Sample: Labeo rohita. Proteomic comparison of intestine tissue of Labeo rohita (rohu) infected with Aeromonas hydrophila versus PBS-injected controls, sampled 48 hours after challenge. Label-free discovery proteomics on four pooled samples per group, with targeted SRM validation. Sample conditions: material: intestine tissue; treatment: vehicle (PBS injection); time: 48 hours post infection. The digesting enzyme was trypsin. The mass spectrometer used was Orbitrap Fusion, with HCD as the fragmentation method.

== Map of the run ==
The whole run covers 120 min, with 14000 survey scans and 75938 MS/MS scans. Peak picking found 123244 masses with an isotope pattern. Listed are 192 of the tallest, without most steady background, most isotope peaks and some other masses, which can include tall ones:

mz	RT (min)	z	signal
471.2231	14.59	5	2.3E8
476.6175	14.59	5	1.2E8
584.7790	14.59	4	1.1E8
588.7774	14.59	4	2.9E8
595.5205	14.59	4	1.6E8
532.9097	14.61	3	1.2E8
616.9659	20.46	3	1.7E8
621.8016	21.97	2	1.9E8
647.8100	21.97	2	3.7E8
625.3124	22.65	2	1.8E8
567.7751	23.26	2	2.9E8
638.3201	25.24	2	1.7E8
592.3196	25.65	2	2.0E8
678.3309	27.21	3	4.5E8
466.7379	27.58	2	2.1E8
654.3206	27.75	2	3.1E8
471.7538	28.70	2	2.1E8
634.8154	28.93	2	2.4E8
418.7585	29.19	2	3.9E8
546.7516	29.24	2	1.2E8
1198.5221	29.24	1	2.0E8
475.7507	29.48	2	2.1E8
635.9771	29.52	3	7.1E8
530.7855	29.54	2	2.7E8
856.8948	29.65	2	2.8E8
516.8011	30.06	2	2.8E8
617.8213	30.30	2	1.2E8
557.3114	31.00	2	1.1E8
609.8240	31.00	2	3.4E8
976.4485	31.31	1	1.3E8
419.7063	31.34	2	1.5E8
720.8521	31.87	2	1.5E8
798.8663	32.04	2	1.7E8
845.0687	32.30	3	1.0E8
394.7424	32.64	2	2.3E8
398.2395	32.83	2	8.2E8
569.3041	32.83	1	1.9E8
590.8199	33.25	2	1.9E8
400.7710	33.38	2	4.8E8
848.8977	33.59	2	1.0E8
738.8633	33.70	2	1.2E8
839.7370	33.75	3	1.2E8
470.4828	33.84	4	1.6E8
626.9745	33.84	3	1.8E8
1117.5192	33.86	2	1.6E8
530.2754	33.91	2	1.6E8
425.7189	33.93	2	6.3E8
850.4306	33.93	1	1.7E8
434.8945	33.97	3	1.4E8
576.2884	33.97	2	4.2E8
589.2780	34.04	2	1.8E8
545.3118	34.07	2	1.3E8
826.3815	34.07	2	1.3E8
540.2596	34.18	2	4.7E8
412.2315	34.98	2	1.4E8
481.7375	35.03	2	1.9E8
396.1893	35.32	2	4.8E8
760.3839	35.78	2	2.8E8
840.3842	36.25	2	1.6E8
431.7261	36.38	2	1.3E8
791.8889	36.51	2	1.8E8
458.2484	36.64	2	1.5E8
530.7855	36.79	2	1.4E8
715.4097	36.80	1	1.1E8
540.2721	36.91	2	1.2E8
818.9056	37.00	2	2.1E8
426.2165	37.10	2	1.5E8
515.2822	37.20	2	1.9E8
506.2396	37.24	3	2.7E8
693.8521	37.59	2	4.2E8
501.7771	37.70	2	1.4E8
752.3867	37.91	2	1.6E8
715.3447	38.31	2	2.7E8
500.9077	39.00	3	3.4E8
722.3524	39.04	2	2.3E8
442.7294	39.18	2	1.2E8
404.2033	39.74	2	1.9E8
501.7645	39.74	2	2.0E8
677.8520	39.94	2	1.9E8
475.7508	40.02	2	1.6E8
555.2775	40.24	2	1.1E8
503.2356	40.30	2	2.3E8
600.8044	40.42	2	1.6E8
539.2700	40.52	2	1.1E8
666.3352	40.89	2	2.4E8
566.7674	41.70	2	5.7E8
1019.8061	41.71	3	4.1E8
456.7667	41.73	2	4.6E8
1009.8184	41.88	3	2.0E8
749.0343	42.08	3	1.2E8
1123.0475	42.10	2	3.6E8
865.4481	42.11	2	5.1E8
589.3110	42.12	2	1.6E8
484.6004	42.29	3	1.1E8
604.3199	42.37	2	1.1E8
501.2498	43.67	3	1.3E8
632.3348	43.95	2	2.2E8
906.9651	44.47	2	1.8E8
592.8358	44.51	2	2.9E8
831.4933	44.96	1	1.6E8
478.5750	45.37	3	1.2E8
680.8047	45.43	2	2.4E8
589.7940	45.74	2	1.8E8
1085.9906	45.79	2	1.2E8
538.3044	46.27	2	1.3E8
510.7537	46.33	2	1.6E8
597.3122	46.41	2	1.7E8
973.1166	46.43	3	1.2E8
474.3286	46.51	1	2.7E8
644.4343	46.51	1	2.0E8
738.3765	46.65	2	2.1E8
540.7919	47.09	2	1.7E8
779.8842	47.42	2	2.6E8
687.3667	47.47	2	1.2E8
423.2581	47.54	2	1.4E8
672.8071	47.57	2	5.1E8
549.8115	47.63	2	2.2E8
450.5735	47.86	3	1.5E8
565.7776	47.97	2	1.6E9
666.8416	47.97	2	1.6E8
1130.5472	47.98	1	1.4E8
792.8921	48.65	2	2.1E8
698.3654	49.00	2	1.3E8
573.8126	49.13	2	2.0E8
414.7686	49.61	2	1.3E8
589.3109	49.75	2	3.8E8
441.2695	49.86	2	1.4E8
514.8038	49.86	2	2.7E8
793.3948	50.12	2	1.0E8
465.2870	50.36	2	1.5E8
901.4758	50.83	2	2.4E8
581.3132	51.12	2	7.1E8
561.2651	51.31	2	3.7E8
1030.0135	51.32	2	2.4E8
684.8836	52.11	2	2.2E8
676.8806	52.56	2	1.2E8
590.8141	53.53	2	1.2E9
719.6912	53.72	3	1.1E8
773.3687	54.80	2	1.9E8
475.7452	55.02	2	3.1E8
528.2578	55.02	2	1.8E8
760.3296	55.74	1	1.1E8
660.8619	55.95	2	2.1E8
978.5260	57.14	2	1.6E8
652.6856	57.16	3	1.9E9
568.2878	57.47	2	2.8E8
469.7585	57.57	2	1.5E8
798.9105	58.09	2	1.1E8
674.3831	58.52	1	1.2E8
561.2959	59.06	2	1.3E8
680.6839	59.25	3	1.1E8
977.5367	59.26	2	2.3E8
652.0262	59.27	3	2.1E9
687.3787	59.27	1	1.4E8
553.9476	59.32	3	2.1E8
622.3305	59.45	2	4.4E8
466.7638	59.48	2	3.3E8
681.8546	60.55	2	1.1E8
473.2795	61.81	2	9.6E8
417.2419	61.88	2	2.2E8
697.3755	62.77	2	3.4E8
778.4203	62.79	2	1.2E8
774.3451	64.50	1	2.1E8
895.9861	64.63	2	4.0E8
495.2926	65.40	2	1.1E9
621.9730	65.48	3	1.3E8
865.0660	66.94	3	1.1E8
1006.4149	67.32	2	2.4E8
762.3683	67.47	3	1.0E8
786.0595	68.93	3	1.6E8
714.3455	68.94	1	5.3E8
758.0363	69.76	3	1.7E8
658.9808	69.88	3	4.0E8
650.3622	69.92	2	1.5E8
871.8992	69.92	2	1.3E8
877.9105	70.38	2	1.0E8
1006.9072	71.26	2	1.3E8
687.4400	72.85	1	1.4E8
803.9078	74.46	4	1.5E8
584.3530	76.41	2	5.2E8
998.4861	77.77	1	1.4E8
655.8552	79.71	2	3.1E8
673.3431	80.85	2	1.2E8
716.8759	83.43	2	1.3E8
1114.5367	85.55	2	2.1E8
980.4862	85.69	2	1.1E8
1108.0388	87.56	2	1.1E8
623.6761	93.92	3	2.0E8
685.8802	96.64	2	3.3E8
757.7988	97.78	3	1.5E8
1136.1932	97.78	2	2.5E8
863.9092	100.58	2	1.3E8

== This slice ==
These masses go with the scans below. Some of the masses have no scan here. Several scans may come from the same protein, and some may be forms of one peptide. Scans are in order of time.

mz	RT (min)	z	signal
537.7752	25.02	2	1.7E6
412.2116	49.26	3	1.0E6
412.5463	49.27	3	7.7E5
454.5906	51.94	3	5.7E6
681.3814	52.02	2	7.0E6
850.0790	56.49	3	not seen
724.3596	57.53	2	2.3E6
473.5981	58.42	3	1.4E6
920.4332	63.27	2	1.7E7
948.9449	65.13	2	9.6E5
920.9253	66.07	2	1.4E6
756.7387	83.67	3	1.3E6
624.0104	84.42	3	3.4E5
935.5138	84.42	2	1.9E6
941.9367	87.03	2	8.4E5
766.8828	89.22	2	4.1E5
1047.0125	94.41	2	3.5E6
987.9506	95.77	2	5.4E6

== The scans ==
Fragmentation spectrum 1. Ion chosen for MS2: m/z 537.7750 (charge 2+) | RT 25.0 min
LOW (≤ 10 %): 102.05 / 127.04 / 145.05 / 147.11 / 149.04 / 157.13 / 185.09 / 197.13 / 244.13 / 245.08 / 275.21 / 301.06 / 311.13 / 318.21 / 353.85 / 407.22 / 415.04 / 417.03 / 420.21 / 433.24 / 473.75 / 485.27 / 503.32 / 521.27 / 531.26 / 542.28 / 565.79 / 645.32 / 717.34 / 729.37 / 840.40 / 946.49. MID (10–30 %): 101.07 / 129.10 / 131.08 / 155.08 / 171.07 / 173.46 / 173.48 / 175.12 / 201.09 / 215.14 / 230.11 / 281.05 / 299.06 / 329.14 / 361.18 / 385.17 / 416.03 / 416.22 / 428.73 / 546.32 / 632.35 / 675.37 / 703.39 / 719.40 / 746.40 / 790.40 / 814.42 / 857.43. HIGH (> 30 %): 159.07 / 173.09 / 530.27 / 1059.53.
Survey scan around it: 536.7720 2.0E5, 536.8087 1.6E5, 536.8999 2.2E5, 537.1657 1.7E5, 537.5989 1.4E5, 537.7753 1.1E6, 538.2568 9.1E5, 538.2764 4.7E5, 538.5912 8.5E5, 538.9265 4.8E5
Top hit: QEAAEQALSK (99%)
Marked peaks: 129.10 is y1-H2O, 675.37 is y6, 329.14 is b3, 230.11 is a2, 746.40 is y7, 101.07 is a1, 546.32 is y5, 729.37 is y7-NH3, 102.05 is immonium E, 946.49 is y9, 147.11 is y1, 473.75 is y9^2, 311.13 is b3-H2O

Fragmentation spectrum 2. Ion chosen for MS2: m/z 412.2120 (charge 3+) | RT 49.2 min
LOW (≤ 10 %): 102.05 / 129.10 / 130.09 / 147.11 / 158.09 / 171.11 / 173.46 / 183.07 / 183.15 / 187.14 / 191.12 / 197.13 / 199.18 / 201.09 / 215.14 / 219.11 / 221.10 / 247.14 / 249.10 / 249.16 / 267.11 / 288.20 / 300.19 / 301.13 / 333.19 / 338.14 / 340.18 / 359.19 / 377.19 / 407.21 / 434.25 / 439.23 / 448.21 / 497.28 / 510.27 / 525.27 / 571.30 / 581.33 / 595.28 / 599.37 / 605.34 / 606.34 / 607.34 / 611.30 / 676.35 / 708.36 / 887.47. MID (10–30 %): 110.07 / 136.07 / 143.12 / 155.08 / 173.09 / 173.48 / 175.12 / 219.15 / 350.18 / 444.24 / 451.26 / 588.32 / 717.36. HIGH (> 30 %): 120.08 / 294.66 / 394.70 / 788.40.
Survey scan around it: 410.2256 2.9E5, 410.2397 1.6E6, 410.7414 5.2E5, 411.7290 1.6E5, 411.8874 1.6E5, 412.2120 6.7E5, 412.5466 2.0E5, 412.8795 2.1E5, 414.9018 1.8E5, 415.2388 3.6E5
Top hit: EAFVAEHYLR (99%)
Marked peaks: 120.08 is immonium F, 294.66 is y4^2, 394.70 is y6^2, 788.40 is y6, 451.26 is y3, 588.32 is y4, 219.15 is int. FV-CO, 175.12 is y1, 173.09 is a2, 110.07 is immonium H, 444.24 is y7^2, 717.36 is y5, 350.18 is y5-H2O^2, 143.12 is int. VA-CO, 136.07 is immonium Y, 288.20 is y2, 102.05 is a1, 183.07 is b2-H2O, 359.19 is y5^2, 201.09 is b2, 249.10 is int. EH-H2O, 338.14 is int. AEH, 191.12 is int. AF-CO, 887.47 is y7, 247.14 is int. FV, 267.11 is int. EH, 171.11 is int. VA, 219.11 is int. AF, 301.13 is int. HY, 571.30 is y4-NH3, 158.09 is y1-NH3

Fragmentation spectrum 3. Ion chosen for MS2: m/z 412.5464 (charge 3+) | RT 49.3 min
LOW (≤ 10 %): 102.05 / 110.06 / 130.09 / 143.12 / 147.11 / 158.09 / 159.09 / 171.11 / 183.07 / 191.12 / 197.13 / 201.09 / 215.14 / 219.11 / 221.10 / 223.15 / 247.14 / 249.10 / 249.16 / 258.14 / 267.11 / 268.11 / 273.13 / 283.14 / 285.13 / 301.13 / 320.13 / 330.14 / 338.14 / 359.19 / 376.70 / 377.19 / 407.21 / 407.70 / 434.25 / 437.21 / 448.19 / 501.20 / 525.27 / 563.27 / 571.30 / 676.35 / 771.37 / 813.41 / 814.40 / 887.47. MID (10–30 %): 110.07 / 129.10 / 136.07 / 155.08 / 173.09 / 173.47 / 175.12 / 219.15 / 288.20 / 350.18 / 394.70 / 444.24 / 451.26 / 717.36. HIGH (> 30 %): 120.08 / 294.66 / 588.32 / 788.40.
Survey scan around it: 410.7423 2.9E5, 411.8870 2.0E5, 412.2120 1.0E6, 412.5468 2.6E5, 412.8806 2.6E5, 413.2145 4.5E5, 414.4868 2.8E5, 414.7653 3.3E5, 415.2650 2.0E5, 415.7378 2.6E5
Top hit: EAFVAEHYLR as its M+1 isotope (99%)
Marked peaks: 120.08 is immonium F, 294.66 is y4^2, 788.40 is y6, 588.32 is y4, 451.26 is y3, 394.70 is y6^2, 110.07 is immonium H, 219.15 is int. FV-CO, 173.09 is a2, 175.12 is y1, 136.07 is immonium Y, 717.36 is y5, 444.24 is y7^2, 350.18 is y5-H2O^2, 288.20 is y2, 183.07 is b2-H2O, 143.12 is int. VA-CO, 102.05 is a1, 338.14 is int. AEH, 201.09 is b2, 191.12 is int. AF-CO, 171.11 is int. VA, 359.19 is y5^2, 249.10 is int. EH-H2O, 247.14 is int. FV, 301.13 is int. HY, 267.11 is int. EH, 887.47 is y7, 158.09 is y1-NH3, 273.13 is int. HY-CO, 219.11 is int. AF, 771.37 is y6-NH3, 501.20 is int. AEHY, 320.13 is int. AEH-H2O, 330.14 is b3-H2O, 437.21 is int. VAEH, 571.30 is y4-NH3

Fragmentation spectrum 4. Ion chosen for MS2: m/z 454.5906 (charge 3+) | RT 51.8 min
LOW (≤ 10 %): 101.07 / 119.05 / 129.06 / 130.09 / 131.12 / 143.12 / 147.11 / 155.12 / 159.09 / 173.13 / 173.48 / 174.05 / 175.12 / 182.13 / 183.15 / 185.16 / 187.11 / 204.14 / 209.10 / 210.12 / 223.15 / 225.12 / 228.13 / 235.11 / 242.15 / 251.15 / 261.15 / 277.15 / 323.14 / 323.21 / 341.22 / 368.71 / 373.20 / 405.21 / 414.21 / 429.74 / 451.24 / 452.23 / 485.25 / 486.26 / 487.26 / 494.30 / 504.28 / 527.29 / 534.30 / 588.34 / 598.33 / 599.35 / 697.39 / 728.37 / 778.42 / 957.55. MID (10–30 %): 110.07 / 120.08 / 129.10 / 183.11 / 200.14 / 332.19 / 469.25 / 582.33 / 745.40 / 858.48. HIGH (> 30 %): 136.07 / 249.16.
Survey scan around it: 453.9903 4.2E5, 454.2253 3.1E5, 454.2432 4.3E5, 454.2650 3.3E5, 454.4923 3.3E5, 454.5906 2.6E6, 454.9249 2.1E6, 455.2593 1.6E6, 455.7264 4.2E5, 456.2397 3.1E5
Top hit: YIQVIYLHANK (99%)
Marked peaks: 136.07 is immonium Y, 249.16 is a2, 745.40 is y6, 200.14 is int. QV-CO, 469.25 is y4, 858.48 is y7, 110.07 is immonium H, 582.33 is y5, 129.10 is y1-H2O, 332.19 is y3, 414.21 is int. YLH, 147.11 is y1, 242.15 is int. IQ, 228.13 is int. QV, 277.15 is b2, 261.15 is y2, 209.10 is int. HA, 485.25 is int. YLHA, 957.55 is y8, 130.09 is y1-NH3, 101.07 is immonium Q, 373.20 is y6^2, 405.21 is b3, 251.15 is int. LH, 486.26 is b4-H2O, 341.22 is int. IQV, 452.23 is y4-NH3, 429.74 is y7^2, 451.24 is y4-H2O, 487.26 is b4-NH3, 599.35 is b5-H2O, 728.37 is y6-NH3, 527.29 is int. IYLH, 223.15 is int. LH-CO, 323.14 is int. HAN, 504.28 is b4

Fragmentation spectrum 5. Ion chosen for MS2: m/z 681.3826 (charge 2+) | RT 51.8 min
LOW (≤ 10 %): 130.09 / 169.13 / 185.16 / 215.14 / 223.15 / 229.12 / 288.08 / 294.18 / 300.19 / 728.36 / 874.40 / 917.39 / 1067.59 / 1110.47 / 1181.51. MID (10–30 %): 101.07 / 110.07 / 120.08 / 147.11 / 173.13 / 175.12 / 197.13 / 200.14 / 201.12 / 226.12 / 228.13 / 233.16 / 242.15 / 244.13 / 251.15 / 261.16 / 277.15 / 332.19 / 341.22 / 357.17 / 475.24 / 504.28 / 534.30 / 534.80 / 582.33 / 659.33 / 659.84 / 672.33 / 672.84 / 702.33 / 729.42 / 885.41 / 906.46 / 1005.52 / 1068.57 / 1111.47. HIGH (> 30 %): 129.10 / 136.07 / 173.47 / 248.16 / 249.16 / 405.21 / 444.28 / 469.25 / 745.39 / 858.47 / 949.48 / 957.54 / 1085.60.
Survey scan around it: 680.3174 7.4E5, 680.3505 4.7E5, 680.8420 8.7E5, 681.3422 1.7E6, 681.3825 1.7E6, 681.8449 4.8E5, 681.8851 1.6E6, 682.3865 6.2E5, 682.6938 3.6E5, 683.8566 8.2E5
Same neutral mass as scan 4, in a different charge state and at about the same time. The peaks in common include that scan's y1, y2, y3, y4, y5, y6, y7 and y8.
Top hit: YIQVIYLHANK (99%)
Marked peaks: 249.16 is a2, 858.47 is y7, 136.07 is immonium Y, 129.10 is y1-H2O, 405.21 is b3, 957.54 is y8, 469.25 is y4, 1085.60 is y9, 745.39 is y6, 277.15 is b2, 147.11 is y1, 534.80 is y9-NH3^2, 110.07 is immonium H, 261.16 is y2, 1068.57 is y9-NH3, 504.28 is b4, 101.07 is immonium Q, 228.13 is int. QV, 582.33 is y5, 200.14 is int. QV-CO, 341.22 is int. IQV, 251.15 is int. LH, 244.13 is y2-NH3, 332.19 is y3, 242.15 is int. IQ, 223.15 is int. LH-CO, 130.09 is y1-NH3, 728.36 is y6-NH3

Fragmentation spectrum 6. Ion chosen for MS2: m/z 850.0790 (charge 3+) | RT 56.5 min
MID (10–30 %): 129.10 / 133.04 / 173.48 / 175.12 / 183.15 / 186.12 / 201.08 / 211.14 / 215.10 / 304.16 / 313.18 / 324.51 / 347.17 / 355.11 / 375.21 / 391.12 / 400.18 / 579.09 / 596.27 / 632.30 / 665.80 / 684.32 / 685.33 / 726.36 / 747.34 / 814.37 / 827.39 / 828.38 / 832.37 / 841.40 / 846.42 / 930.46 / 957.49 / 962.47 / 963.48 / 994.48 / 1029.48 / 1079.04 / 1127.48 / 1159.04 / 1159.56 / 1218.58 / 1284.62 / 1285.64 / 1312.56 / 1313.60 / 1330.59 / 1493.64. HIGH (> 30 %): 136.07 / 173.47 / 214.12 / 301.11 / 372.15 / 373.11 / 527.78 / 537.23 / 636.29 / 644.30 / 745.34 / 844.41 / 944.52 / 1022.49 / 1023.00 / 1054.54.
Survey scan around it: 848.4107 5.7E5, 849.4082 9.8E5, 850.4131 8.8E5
Top hit: ETC(cam)LGQTRPATDYPLVTPNEER as its M+1 isotope (99%)
Marked peaks: 844.41 is y7, 1023.00 is y18^2 isotope, 1054.54 is y9, 644.30 is y5, 745.34 is y6, 1022.49 is y18^2, 527.78 is y9^2, 136.07 is immonium Y, 373.11 is b3-H2O, 957.49 is y8, 1330.59 is b12, 175.12 is y1, 1079.04 is y19^2, 1493.64 is b13, 747.34 is b13^2, 827.39 is y7-NH3, 133.04 is immonium C(cam), 304.16 is y2, 665.80 is b12^2, 1159.04 is y20^2, 391.12 is b3

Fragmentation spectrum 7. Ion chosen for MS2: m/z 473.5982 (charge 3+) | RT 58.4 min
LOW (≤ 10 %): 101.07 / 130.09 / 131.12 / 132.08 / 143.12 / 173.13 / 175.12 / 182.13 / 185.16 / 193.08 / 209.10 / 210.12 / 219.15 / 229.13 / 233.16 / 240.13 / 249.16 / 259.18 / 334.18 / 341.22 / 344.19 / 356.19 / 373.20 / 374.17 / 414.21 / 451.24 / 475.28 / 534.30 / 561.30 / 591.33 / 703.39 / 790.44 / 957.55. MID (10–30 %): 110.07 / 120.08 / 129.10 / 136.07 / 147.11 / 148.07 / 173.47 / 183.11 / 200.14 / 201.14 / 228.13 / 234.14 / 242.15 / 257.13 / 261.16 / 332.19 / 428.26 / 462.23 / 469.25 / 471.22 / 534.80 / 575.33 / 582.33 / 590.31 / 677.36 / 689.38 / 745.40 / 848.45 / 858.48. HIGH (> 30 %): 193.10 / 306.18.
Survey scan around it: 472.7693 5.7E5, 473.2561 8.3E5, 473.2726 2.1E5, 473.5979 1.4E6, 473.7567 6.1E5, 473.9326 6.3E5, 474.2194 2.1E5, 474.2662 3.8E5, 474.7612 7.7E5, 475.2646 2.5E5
Against scan 5, the neutral mass is about 57.02 Da heavier. Shared peaks include scan 5's y1, y2, y3, y4, y5, y6, y7 and y8. Shifted by that mass: scan 5's b2 to 334.18, b3 to 462.23, b4 to 561.30.
Top hit: (cam)-YIQVIYLHANK (70%); or something else (30%)
Marked peaks: 193.10 is a1, 306.18 is a2, 136.07 is immonium Y, 261.16 is y2, 745.40 is y6, 858.48 is y7, 469.25 is y4, 242.15 is int. IQ, 129.10 is y1-H2O, 147.11 is y1, 200.14 is int. QV-CO, 534.80 is y9-NH3^2, 582.33 is y5, 110.07 is immonium H, 462.23 is b3, 332.19 is y3, 228.13 is int. QV, 591.33 is y10-NH3^2, 414.21 is int. YLH, 334.18 is b2, 130.09 is y1-NH3, 957.55 is y8, 341.22 is int. IQV, 373.20 is y6^2, 209.10 is int. HA, 101.07 is immonium Q, 451.24 is y4-H2O, 561.30 is b4

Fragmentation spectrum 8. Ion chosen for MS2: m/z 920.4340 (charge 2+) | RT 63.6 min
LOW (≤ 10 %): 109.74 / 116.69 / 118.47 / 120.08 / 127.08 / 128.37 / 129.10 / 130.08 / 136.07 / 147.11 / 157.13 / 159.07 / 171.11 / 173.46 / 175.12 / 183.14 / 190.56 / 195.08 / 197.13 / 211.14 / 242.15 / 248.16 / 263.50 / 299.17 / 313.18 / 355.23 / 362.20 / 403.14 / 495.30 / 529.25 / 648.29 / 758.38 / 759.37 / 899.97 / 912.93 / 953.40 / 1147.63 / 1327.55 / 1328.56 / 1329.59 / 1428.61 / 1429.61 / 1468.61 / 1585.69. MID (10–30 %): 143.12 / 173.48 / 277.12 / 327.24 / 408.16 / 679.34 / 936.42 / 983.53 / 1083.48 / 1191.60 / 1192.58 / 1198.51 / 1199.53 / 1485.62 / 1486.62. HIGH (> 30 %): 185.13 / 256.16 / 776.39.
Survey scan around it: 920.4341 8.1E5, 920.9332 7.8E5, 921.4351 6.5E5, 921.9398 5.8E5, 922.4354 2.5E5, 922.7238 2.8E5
Top hit: IAAVGTEDFC(cam)PPGYNTK (99%)
Marked peaks: 776.39 is y7, 256.16 is b3, 185.13 is b2, 1486.62 is y13 isotope, 1485.62 is y13, 936.42 is y8, 327.24 is a4, 679.34 is y6, 1198.51 is y10, 1083.48 is y9, 143.12 is int. AV-CO, 1328.56 is y11 isotope, 157.13 is a2, 129.10 is y1-H2O, 1327.55 is y11, 362.20 is y3, 1429.61 is y12 isotope, 1468.61 is y13-NH3, 242.15 is int. AAV, 759.37 is y7-NH3, 248.16 is y2, 758.38 is y7-H2O, 1428.61 is y12, 355.23 is b4, 147.11 is y1, 403.14 is int. GTED, 136.07 is immonium Y, 299.17 is int. AAVG, 120.08 is immonium F, 495.30 is b6-H2O, 171.11 is int. AV, 130.08 is y1-NH3, 159.07 is int. GT

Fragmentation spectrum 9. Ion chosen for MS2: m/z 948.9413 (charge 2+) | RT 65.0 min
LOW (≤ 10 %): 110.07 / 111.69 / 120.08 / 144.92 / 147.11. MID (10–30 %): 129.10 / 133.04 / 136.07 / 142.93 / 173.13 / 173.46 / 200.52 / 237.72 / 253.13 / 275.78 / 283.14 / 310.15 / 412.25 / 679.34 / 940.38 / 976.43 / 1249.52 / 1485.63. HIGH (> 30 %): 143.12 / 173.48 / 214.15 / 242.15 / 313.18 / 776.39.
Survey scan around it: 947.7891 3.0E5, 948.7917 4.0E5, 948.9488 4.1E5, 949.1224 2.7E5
Top hit: (cam)-IAAVGTEDFC(cam)PPGYNTK (40%); or something else (60%)
Marked peaks: 776.39 is y7, 313.18 is b3, 242.15 is b2, 143.12 is a1, 214.15 is a2, 1485.63 is y13, 129.10 is y1-H2O, 412.25 is b4, 679.34 is y6, 133.04 is immonium C(cam), 136.07 is immonium Y, 147.11 is y1, 120.08 is immonium F

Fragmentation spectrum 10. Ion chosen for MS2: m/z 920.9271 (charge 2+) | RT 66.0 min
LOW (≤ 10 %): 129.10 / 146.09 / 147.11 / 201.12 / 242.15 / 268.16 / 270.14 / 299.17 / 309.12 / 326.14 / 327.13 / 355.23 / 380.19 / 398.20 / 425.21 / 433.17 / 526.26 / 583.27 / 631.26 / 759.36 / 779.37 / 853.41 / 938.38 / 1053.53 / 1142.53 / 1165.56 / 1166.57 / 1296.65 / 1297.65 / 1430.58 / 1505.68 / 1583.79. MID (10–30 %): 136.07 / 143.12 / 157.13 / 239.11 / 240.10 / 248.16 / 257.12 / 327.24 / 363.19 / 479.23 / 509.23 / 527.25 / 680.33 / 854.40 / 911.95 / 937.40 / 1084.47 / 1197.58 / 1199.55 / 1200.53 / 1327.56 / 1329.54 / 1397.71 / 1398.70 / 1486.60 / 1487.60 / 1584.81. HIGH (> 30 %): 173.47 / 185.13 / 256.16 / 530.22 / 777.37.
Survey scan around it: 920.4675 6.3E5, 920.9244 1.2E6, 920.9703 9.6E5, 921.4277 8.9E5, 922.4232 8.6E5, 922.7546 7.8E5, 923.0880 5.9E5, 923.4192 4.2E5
Relative to scan 8, the neutral mass is about 0.99 Da heavier. Shared peaks include scan 8's b2, b3, b4, y1 and y2. Shifted by that mass: that scan's y3 to 363.19, y6 to 680.33, y7 to 777.37, y8 to 937.40, y9 to 1084.47.
Top hit: IAAVGTEDFC(cam)PPGYN(deam)TK (99%)
Marked peaks: 777.37 is y7, 256.16 is b3, 530.22 is int. PPGYN(deam), 185.13 is b2, 1487.60 is y13 isotope, 248.16 is y2, 1486.60 is y13, 363.19 is y3, 327.24 is a4, 680.33 is y6, 937.40 is y8, 136.07 is immonium Y, 157.13 is a2, 1084.47 is y9, 242.15 is int. AAV, 355.23 is b4, 759.36 is y7-H2O, 147.11 is y1, 129.10 is y1-H2O, 583.27 is y5, 299.17 is int. AAVG, 433.17 is int. PGYN(deam)

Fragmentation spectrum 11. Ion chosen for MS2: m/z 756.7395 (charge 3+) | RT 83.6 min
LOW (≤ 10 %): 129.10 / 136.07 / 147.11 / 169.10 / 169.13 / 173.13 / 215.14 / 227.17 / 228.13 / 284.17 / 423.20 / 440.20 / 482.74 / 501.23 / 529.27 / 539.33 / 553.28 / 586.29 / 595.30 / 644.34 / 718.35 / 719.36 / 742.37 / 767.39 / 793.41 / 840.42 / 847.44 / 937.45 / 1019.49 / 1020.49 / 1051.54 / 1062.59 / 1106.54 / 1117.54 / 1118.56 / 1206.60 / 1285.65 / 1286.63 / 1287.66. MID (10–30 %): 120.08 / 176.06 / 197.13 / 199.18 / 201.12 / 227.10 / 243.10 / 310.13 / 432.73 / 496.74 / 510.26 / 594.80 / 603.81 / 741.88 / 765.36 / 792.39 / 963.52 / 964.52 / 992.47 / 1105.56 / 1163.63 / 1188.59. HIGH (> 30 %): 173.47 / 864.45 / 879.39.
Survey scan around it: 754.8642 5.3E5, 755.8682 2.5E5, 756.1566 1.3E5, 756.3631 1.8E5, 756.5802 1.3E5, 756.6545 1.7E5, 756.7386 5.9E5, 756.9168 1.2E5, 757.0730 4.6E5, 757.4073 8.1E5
Top hit: (carb)-ELHLDNNILTVVPSGLPEHK (65%); or something else (35%)
Marked peaks: 864.45 is y8, 879.39 is b7, 510.26 is y4, 992.47 is b8, 432.73 is y8^2, 1188.59 is b10-H2O, 594.80 is b10-H2O^2, 199.18 is int. IL-CO, 963.52 is y9, 496.74 is b8^2, 201.12 is int. TV, 1163.63 is y11, 603.81 is b10^2, 1105.56 is b9, 197.13 is int. VP, 227.10 is int. PE, 129.10 is y1-H2O, 440.20 is b7^2, 1287.66 is b11-H2O, 553.28 is b9^2, 644.34 is b11-H2O^2, 1062.59 is y10, 284.17 is y2, 173.13 is int. TV-CO, 767.39 is y7, 227.17 is int. IL, 1206.60 is b10, 169.13 is int. VP-CO, 228.13 is int. NI, 595.30 is b10-NH3^2, 423.20 is b3, 147.11 is y1, 215.14 is int. LT

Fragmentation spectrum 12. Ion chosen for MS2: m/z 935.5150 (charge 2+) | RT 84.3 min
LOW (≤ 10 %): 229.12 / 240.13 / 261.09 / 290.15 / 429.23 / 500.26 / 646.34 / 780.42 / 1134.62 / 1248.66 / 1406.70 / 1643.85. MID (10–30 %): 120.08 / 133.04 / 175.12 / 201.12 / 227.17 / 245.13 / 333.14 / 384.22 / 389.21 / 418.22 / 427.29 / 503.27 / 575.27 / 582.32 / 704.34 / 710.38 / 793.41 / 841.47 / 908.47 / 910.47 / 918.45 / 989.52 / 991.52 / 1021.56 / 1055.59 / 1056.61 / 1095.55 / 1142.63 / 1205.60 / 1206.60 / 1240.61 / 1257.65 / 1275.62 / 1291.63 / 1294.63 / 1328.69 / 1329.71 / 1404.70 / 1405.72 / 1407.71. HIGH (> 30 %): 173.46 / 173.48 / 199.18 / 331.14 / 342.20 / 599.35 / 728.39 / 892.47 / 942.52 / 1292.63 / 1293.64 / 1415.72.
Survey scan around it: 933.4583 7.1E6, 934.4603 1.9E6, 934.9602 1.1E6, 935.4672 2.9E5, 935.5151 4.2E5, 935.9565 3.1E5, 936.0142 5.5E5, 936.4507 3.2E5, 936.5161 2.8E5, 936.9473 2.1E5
Top hit: IIDISADSLTIEPLNQK (99%)
Marked peaks: 599.35 is y5, 342.20 is b3, 199.18 is a2, 1415.72 is y13, 728.39 is b7, 942.52 is y8, 1257.65 is y11, 227.17 is b2, 841.47 is y7, 1142.63 is b11, 201.12 is int. IS, 1328.69 is y12, 1055.59 is y9, 710.38 is b7-H2O, 389.21 is y3, 910.47 is b9-H2O, 1240.61 is y11-NH3, 582.32 is y5-NH3, 1643.85 is y15

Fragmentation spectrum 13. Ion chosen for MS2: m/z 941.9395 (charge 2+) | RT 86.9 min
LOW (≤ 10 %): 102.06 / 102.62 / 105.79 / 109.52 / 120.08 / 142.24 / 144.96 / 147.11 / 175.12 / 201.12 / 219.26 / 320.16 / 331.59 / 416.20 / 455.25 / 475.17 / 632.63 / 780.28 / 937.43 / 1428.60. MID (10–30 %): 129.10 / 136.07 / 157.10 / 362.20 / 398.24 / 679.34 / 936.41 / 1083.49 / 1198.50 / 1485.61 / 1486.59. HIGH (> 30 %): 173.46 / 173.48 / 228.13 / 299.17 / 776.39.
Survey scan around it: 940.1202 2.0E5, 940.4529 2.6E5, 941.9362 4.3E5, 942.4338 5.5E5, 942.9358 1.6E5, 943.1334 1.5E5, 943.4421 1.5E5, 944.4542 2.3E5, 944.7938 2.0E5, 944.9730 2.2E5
Compared with scan 8, the neutral mass is about 43.01 Da heavier. Shared peaks include that scan's y3, y6, y7, y8, y9, y10, y12 and y13. Shifted by that mass: that scan's b2 to 228.13, b3 to 299.17, b4 to 398.24.
Top hit: (carb)-IAAVGTEDFC(cam)PPGYNTK (90%)
Marked peaks: 776.39 is y7, 299.17 is b3, 228.13 is b2, 1485.61 is y13, 936.41 is y8, 129.10 is a1, 157.10 is b1, 398.24 is b4, 679.34 is y6, 1198.50 is y10, 136.07 is immonium Y, 362.20 is y3, 1083.49 is y9, 1428.60 is y12, 455.25 is b5, 120.08 is immonium F, 147.11 is y1, 102.06 is immonium E

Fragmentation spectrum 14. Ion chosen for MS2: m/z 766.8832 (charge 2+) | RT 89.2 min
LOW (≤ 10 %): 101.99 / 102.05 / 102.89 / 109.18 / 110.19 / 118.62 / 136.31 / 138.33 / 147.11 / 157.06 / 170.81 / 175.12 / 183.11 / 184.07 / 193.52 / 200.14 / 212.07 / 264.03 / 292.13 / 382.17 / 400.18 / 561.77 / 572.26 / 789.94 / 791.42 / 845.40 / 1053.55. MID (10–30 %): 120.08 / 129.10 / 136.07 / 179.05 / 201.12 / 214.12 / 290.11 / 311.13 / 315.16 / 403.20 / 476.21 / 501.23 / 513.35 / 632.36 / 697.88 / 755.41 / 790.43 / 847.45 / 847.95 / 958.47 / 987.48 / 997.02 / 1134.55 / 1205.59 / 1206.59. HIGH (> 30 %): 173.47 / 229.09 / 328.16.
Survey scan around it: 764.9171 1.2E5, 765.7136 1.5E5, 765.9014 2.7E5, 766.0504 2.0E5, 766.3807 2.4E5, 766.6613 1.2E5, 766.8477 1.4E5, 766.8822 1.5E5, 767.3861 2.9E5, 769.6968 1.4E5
Top hit: NNVAFMTYFLQGK (99%)
Marked peaks: 229.09 is b2, 328.16 is b3, 1206.59 is y10 isotope, 120.08 is immonium F, 1205.59 is y10, 1134.55 is y9, 136.07 is immonium Y, 987.48 is y8, 311.13 is b3-NH3, 755.41 is y6, 129.10 is y1-H2O, 315.16 is y3-NH3, 147.11 is y1, 212.07 is b2-NH3, 382.17 is b4-NH3

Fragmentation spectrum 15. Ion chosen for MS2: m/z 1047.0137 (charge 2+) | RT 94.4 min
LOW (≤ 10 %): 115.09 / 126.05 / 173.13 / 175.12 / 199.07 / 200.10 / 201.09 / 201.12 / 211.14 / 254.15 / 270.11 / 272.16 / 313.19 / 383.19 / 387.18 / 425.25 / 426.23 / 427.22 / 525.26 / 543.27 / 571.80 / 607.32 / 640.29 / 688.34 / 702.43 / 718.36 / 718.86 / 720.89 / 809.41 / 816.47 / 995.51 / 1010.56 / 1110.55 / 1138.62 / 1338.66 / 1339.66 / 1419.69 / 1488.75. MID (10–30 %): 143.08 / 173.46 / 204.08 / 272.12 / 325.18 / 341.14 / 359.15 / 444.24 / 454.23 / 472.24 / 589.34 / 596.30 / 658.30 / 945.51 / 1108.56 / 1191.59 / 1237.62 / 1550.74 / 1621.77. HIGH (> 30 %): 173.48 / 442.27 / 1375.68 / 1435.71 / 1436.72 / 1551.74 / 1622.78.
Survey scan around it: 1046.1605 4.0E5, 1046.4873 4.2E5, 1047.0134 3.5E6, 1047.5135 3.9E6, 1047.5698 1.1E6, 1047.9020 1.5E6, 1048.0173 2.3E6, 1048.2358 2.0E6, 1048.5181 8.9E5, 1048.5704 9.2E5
Top hit: AAESLADPTEYENLFPGLR (99%)
Marked peaks: 1436.72 is y12 isotope, 1435.71 is y12, 442.27 is y4, 1551.74 is y13 isotope, 1622.78 is y14 isotope, 1550.74 is y13, 1621.77 is y14, 1108.56 is y9, 589.34 is y5, 359.15 is b4, 341.14 is b4-H2O, 454.23 is b5-H2O, 143.08 is b2, 444.24 is a5, 945.51 is y8, 1237.62 is y10, 472.24 is b5, 272.12 is b3, 658.30 is b7, 254.15 is int. SLA-H2O, 816.47 is y7, 201.12 is int. SL, 387.18 is int. SLAD, 115.09 is a2, 1339.66 is y11 isotope, 1338.66 is y11, 718.86 is y12^2 isotope, 175.12 is y1, 272.16 is int. SLA, 525.26 is b6-H2O, 201.09 is int. AE, 702.43 is y6, 543.27 is b6, 718.36 is y12^2, 425.25 is y4-NH3, 640.29 is b7-H2O, 173.13 is int. SL-CO

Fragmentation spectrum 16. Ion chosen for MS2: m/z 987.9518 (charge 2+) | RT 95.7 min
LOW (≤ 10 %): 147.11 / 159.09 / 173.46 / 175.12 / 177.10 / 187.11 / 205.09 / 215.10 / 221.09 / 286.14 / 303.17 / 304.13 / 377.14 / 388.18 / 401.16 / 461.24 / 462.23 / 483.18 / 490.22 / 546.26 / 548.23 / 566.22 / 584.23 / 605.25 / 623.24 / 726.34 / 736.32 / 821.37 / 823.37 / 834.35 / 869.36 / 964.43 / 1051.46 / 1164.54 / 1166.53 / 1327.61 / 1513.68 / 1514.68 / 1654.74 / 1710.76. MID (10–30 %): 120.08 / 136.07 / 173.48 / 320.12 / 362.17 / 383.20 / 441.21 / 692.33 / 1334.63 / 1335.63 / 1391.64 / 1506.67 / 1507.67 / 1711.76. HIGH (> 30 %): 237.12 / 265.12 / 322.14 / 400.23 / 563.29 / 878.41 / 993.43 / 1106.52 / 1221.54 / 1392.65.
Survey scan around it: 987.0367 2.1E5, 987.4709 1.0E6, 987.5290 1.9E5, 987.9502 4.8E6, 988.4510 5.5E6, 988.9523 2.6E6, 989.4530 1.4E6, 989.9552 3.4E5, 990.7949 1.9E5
Top hit: TYGFDGLDLDWEYPGAR (99%)
Marked peaks: 237.12 is a2, 400.23 is y4, 1221.54 is y10, 878.41 is y7, 563.29 is y5, 993.43 is y8, 322.14 is b3, 1392.65 is y12 isotope, 1106.52 is y9, 265.12 is b2, 1507.67 is y13 isotope, 1391.64 is y12, 692.33 is y6, 1506.67 is y13, 1711.76 is y15 isotope, 120.08 is immonium F, 383.20 is y4-NH3, 1335.63 is y11 isotope, 1334.63 is y11, 320.12 is int. GFD, 136.07 is immonium Y, 1710.76 is y15, 175.12 is y1, 483.18 is int. YGFD, 177.10 is int. GF-CO, 623.24 is b6-H2O, 584.23 is b5, 303.17 is y3, 159.09 is immonium W, 736.32 is b7-H2O, 401.16 is int. DGLD, 205.09 is int. GF, 221.09 is int. YG, 869.36 is b8, 566.22 is b5-H2O, 304.13 is b3-H2O, 546.26 is y5-NH3, 377.14 is int. GFDG, 964.43 is b9-H2O
Likely also present: DVFVWYLTEGC(cam)ESQIK, 2+, precursor 987.47. Ions: 147.11 is y1, 215.10 is b2, 362.17 is b3, 461.24 is b4, 821.37 is y7, 1051.46 is y9, 1164.54 is y10, 1327.61 is y11, 1513.68 is y12

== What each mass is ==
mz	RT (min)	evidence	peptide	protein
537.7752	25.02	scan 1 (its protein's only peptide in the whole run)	QEAAEQALSK	ribonuclease H (A0A498NVL3) (rests on one peptide)
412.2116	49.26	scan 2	EAFVAEHYLR	Beta'-coat protein (A0ABQ8MYU9)
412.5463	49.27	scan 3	EAFVAEHYLR as its M+1 isotope	Beta'-coat protein (A0ABQ8MYU9)
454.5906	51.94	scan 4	YIQVIYLHANK	Decorin (A0A498M9M2)
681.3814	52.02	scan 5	YIQVIYLHANK	Decorin (A0A498M9M2)
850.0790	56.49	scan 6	ETC(cam)LGQTRPATDYPLVTPNEER as its M+1 isotope	Beta'-coat protein (A0ABQ8MYU9)
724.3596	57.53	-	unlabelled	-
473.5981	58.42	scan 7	(cam)-YIQVIYLHANK (uncertain)	Decorin (A0A498M9M2), if the peptide is right
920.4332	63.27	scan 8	IAAVGTEDFC(cam)PPGYNTK	Decorin (A0A498M9M2)
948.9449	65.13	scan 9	(cam)-IAAVGTEDFC(cam)PPGYNTK (only a guess)	Decorin (A0A498M9M2), if the peptide is right
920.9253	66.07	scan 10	IAAVGTEDFC(cam)PPGYN(deam)TK	Decorin (A0A498M9M2)
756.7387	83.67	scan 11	(carb)-ELHLDNNILTVVPSGLPEHK (uncertain)	Decorin (A0A498M9M2), if the peptide is right
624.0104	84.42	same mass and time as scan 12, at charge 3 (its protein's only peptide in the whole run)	IIDISADSLTIEPLNQK	Unconventional myosin-VI-like isoform X1 (A0A498MBZ1) (rests on one peptide)
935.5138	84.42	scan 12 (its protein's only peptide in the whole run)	IIDISADSLTIEPLNQK	Unconventional myosin-VI-like isoform X1 (A0A498MBZ1) (rests on one peptide)
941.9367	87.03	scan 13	(carb)-IAAVGTEDFC(cam)PPGYNTK	Decorin (A0A498M9M2)
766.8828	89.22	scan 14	NNVAFMTYFLQGK	Beta'-coat protein (A0ABQ8MYU9)
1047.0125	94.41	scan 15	AAESLADPTEYENLFPGLR	Beta'-coat protein (A0ABQ8MYU9)
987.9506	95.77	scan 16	TYGFDGLDLDWEYPGAR	a variant or close relative of chitinase (A0ABQ8L980)

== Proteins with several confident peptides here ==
- Scans 2, 3, 6, 14 and 15: 4 peptides of Beta'-coat protein (H4Q32_004344, A0ABQ8MYU9). These scans cover residues 842-854 and 901-951 of its 1060 residues.
- Scans 4, 5, 8, 10 and 13: 2 peptides of Decorin (ROHU_026585, A0A498M9M2). These scans cover residues 356-383 of its 424 residues. Scans 7, 9 and 11 may belong here too.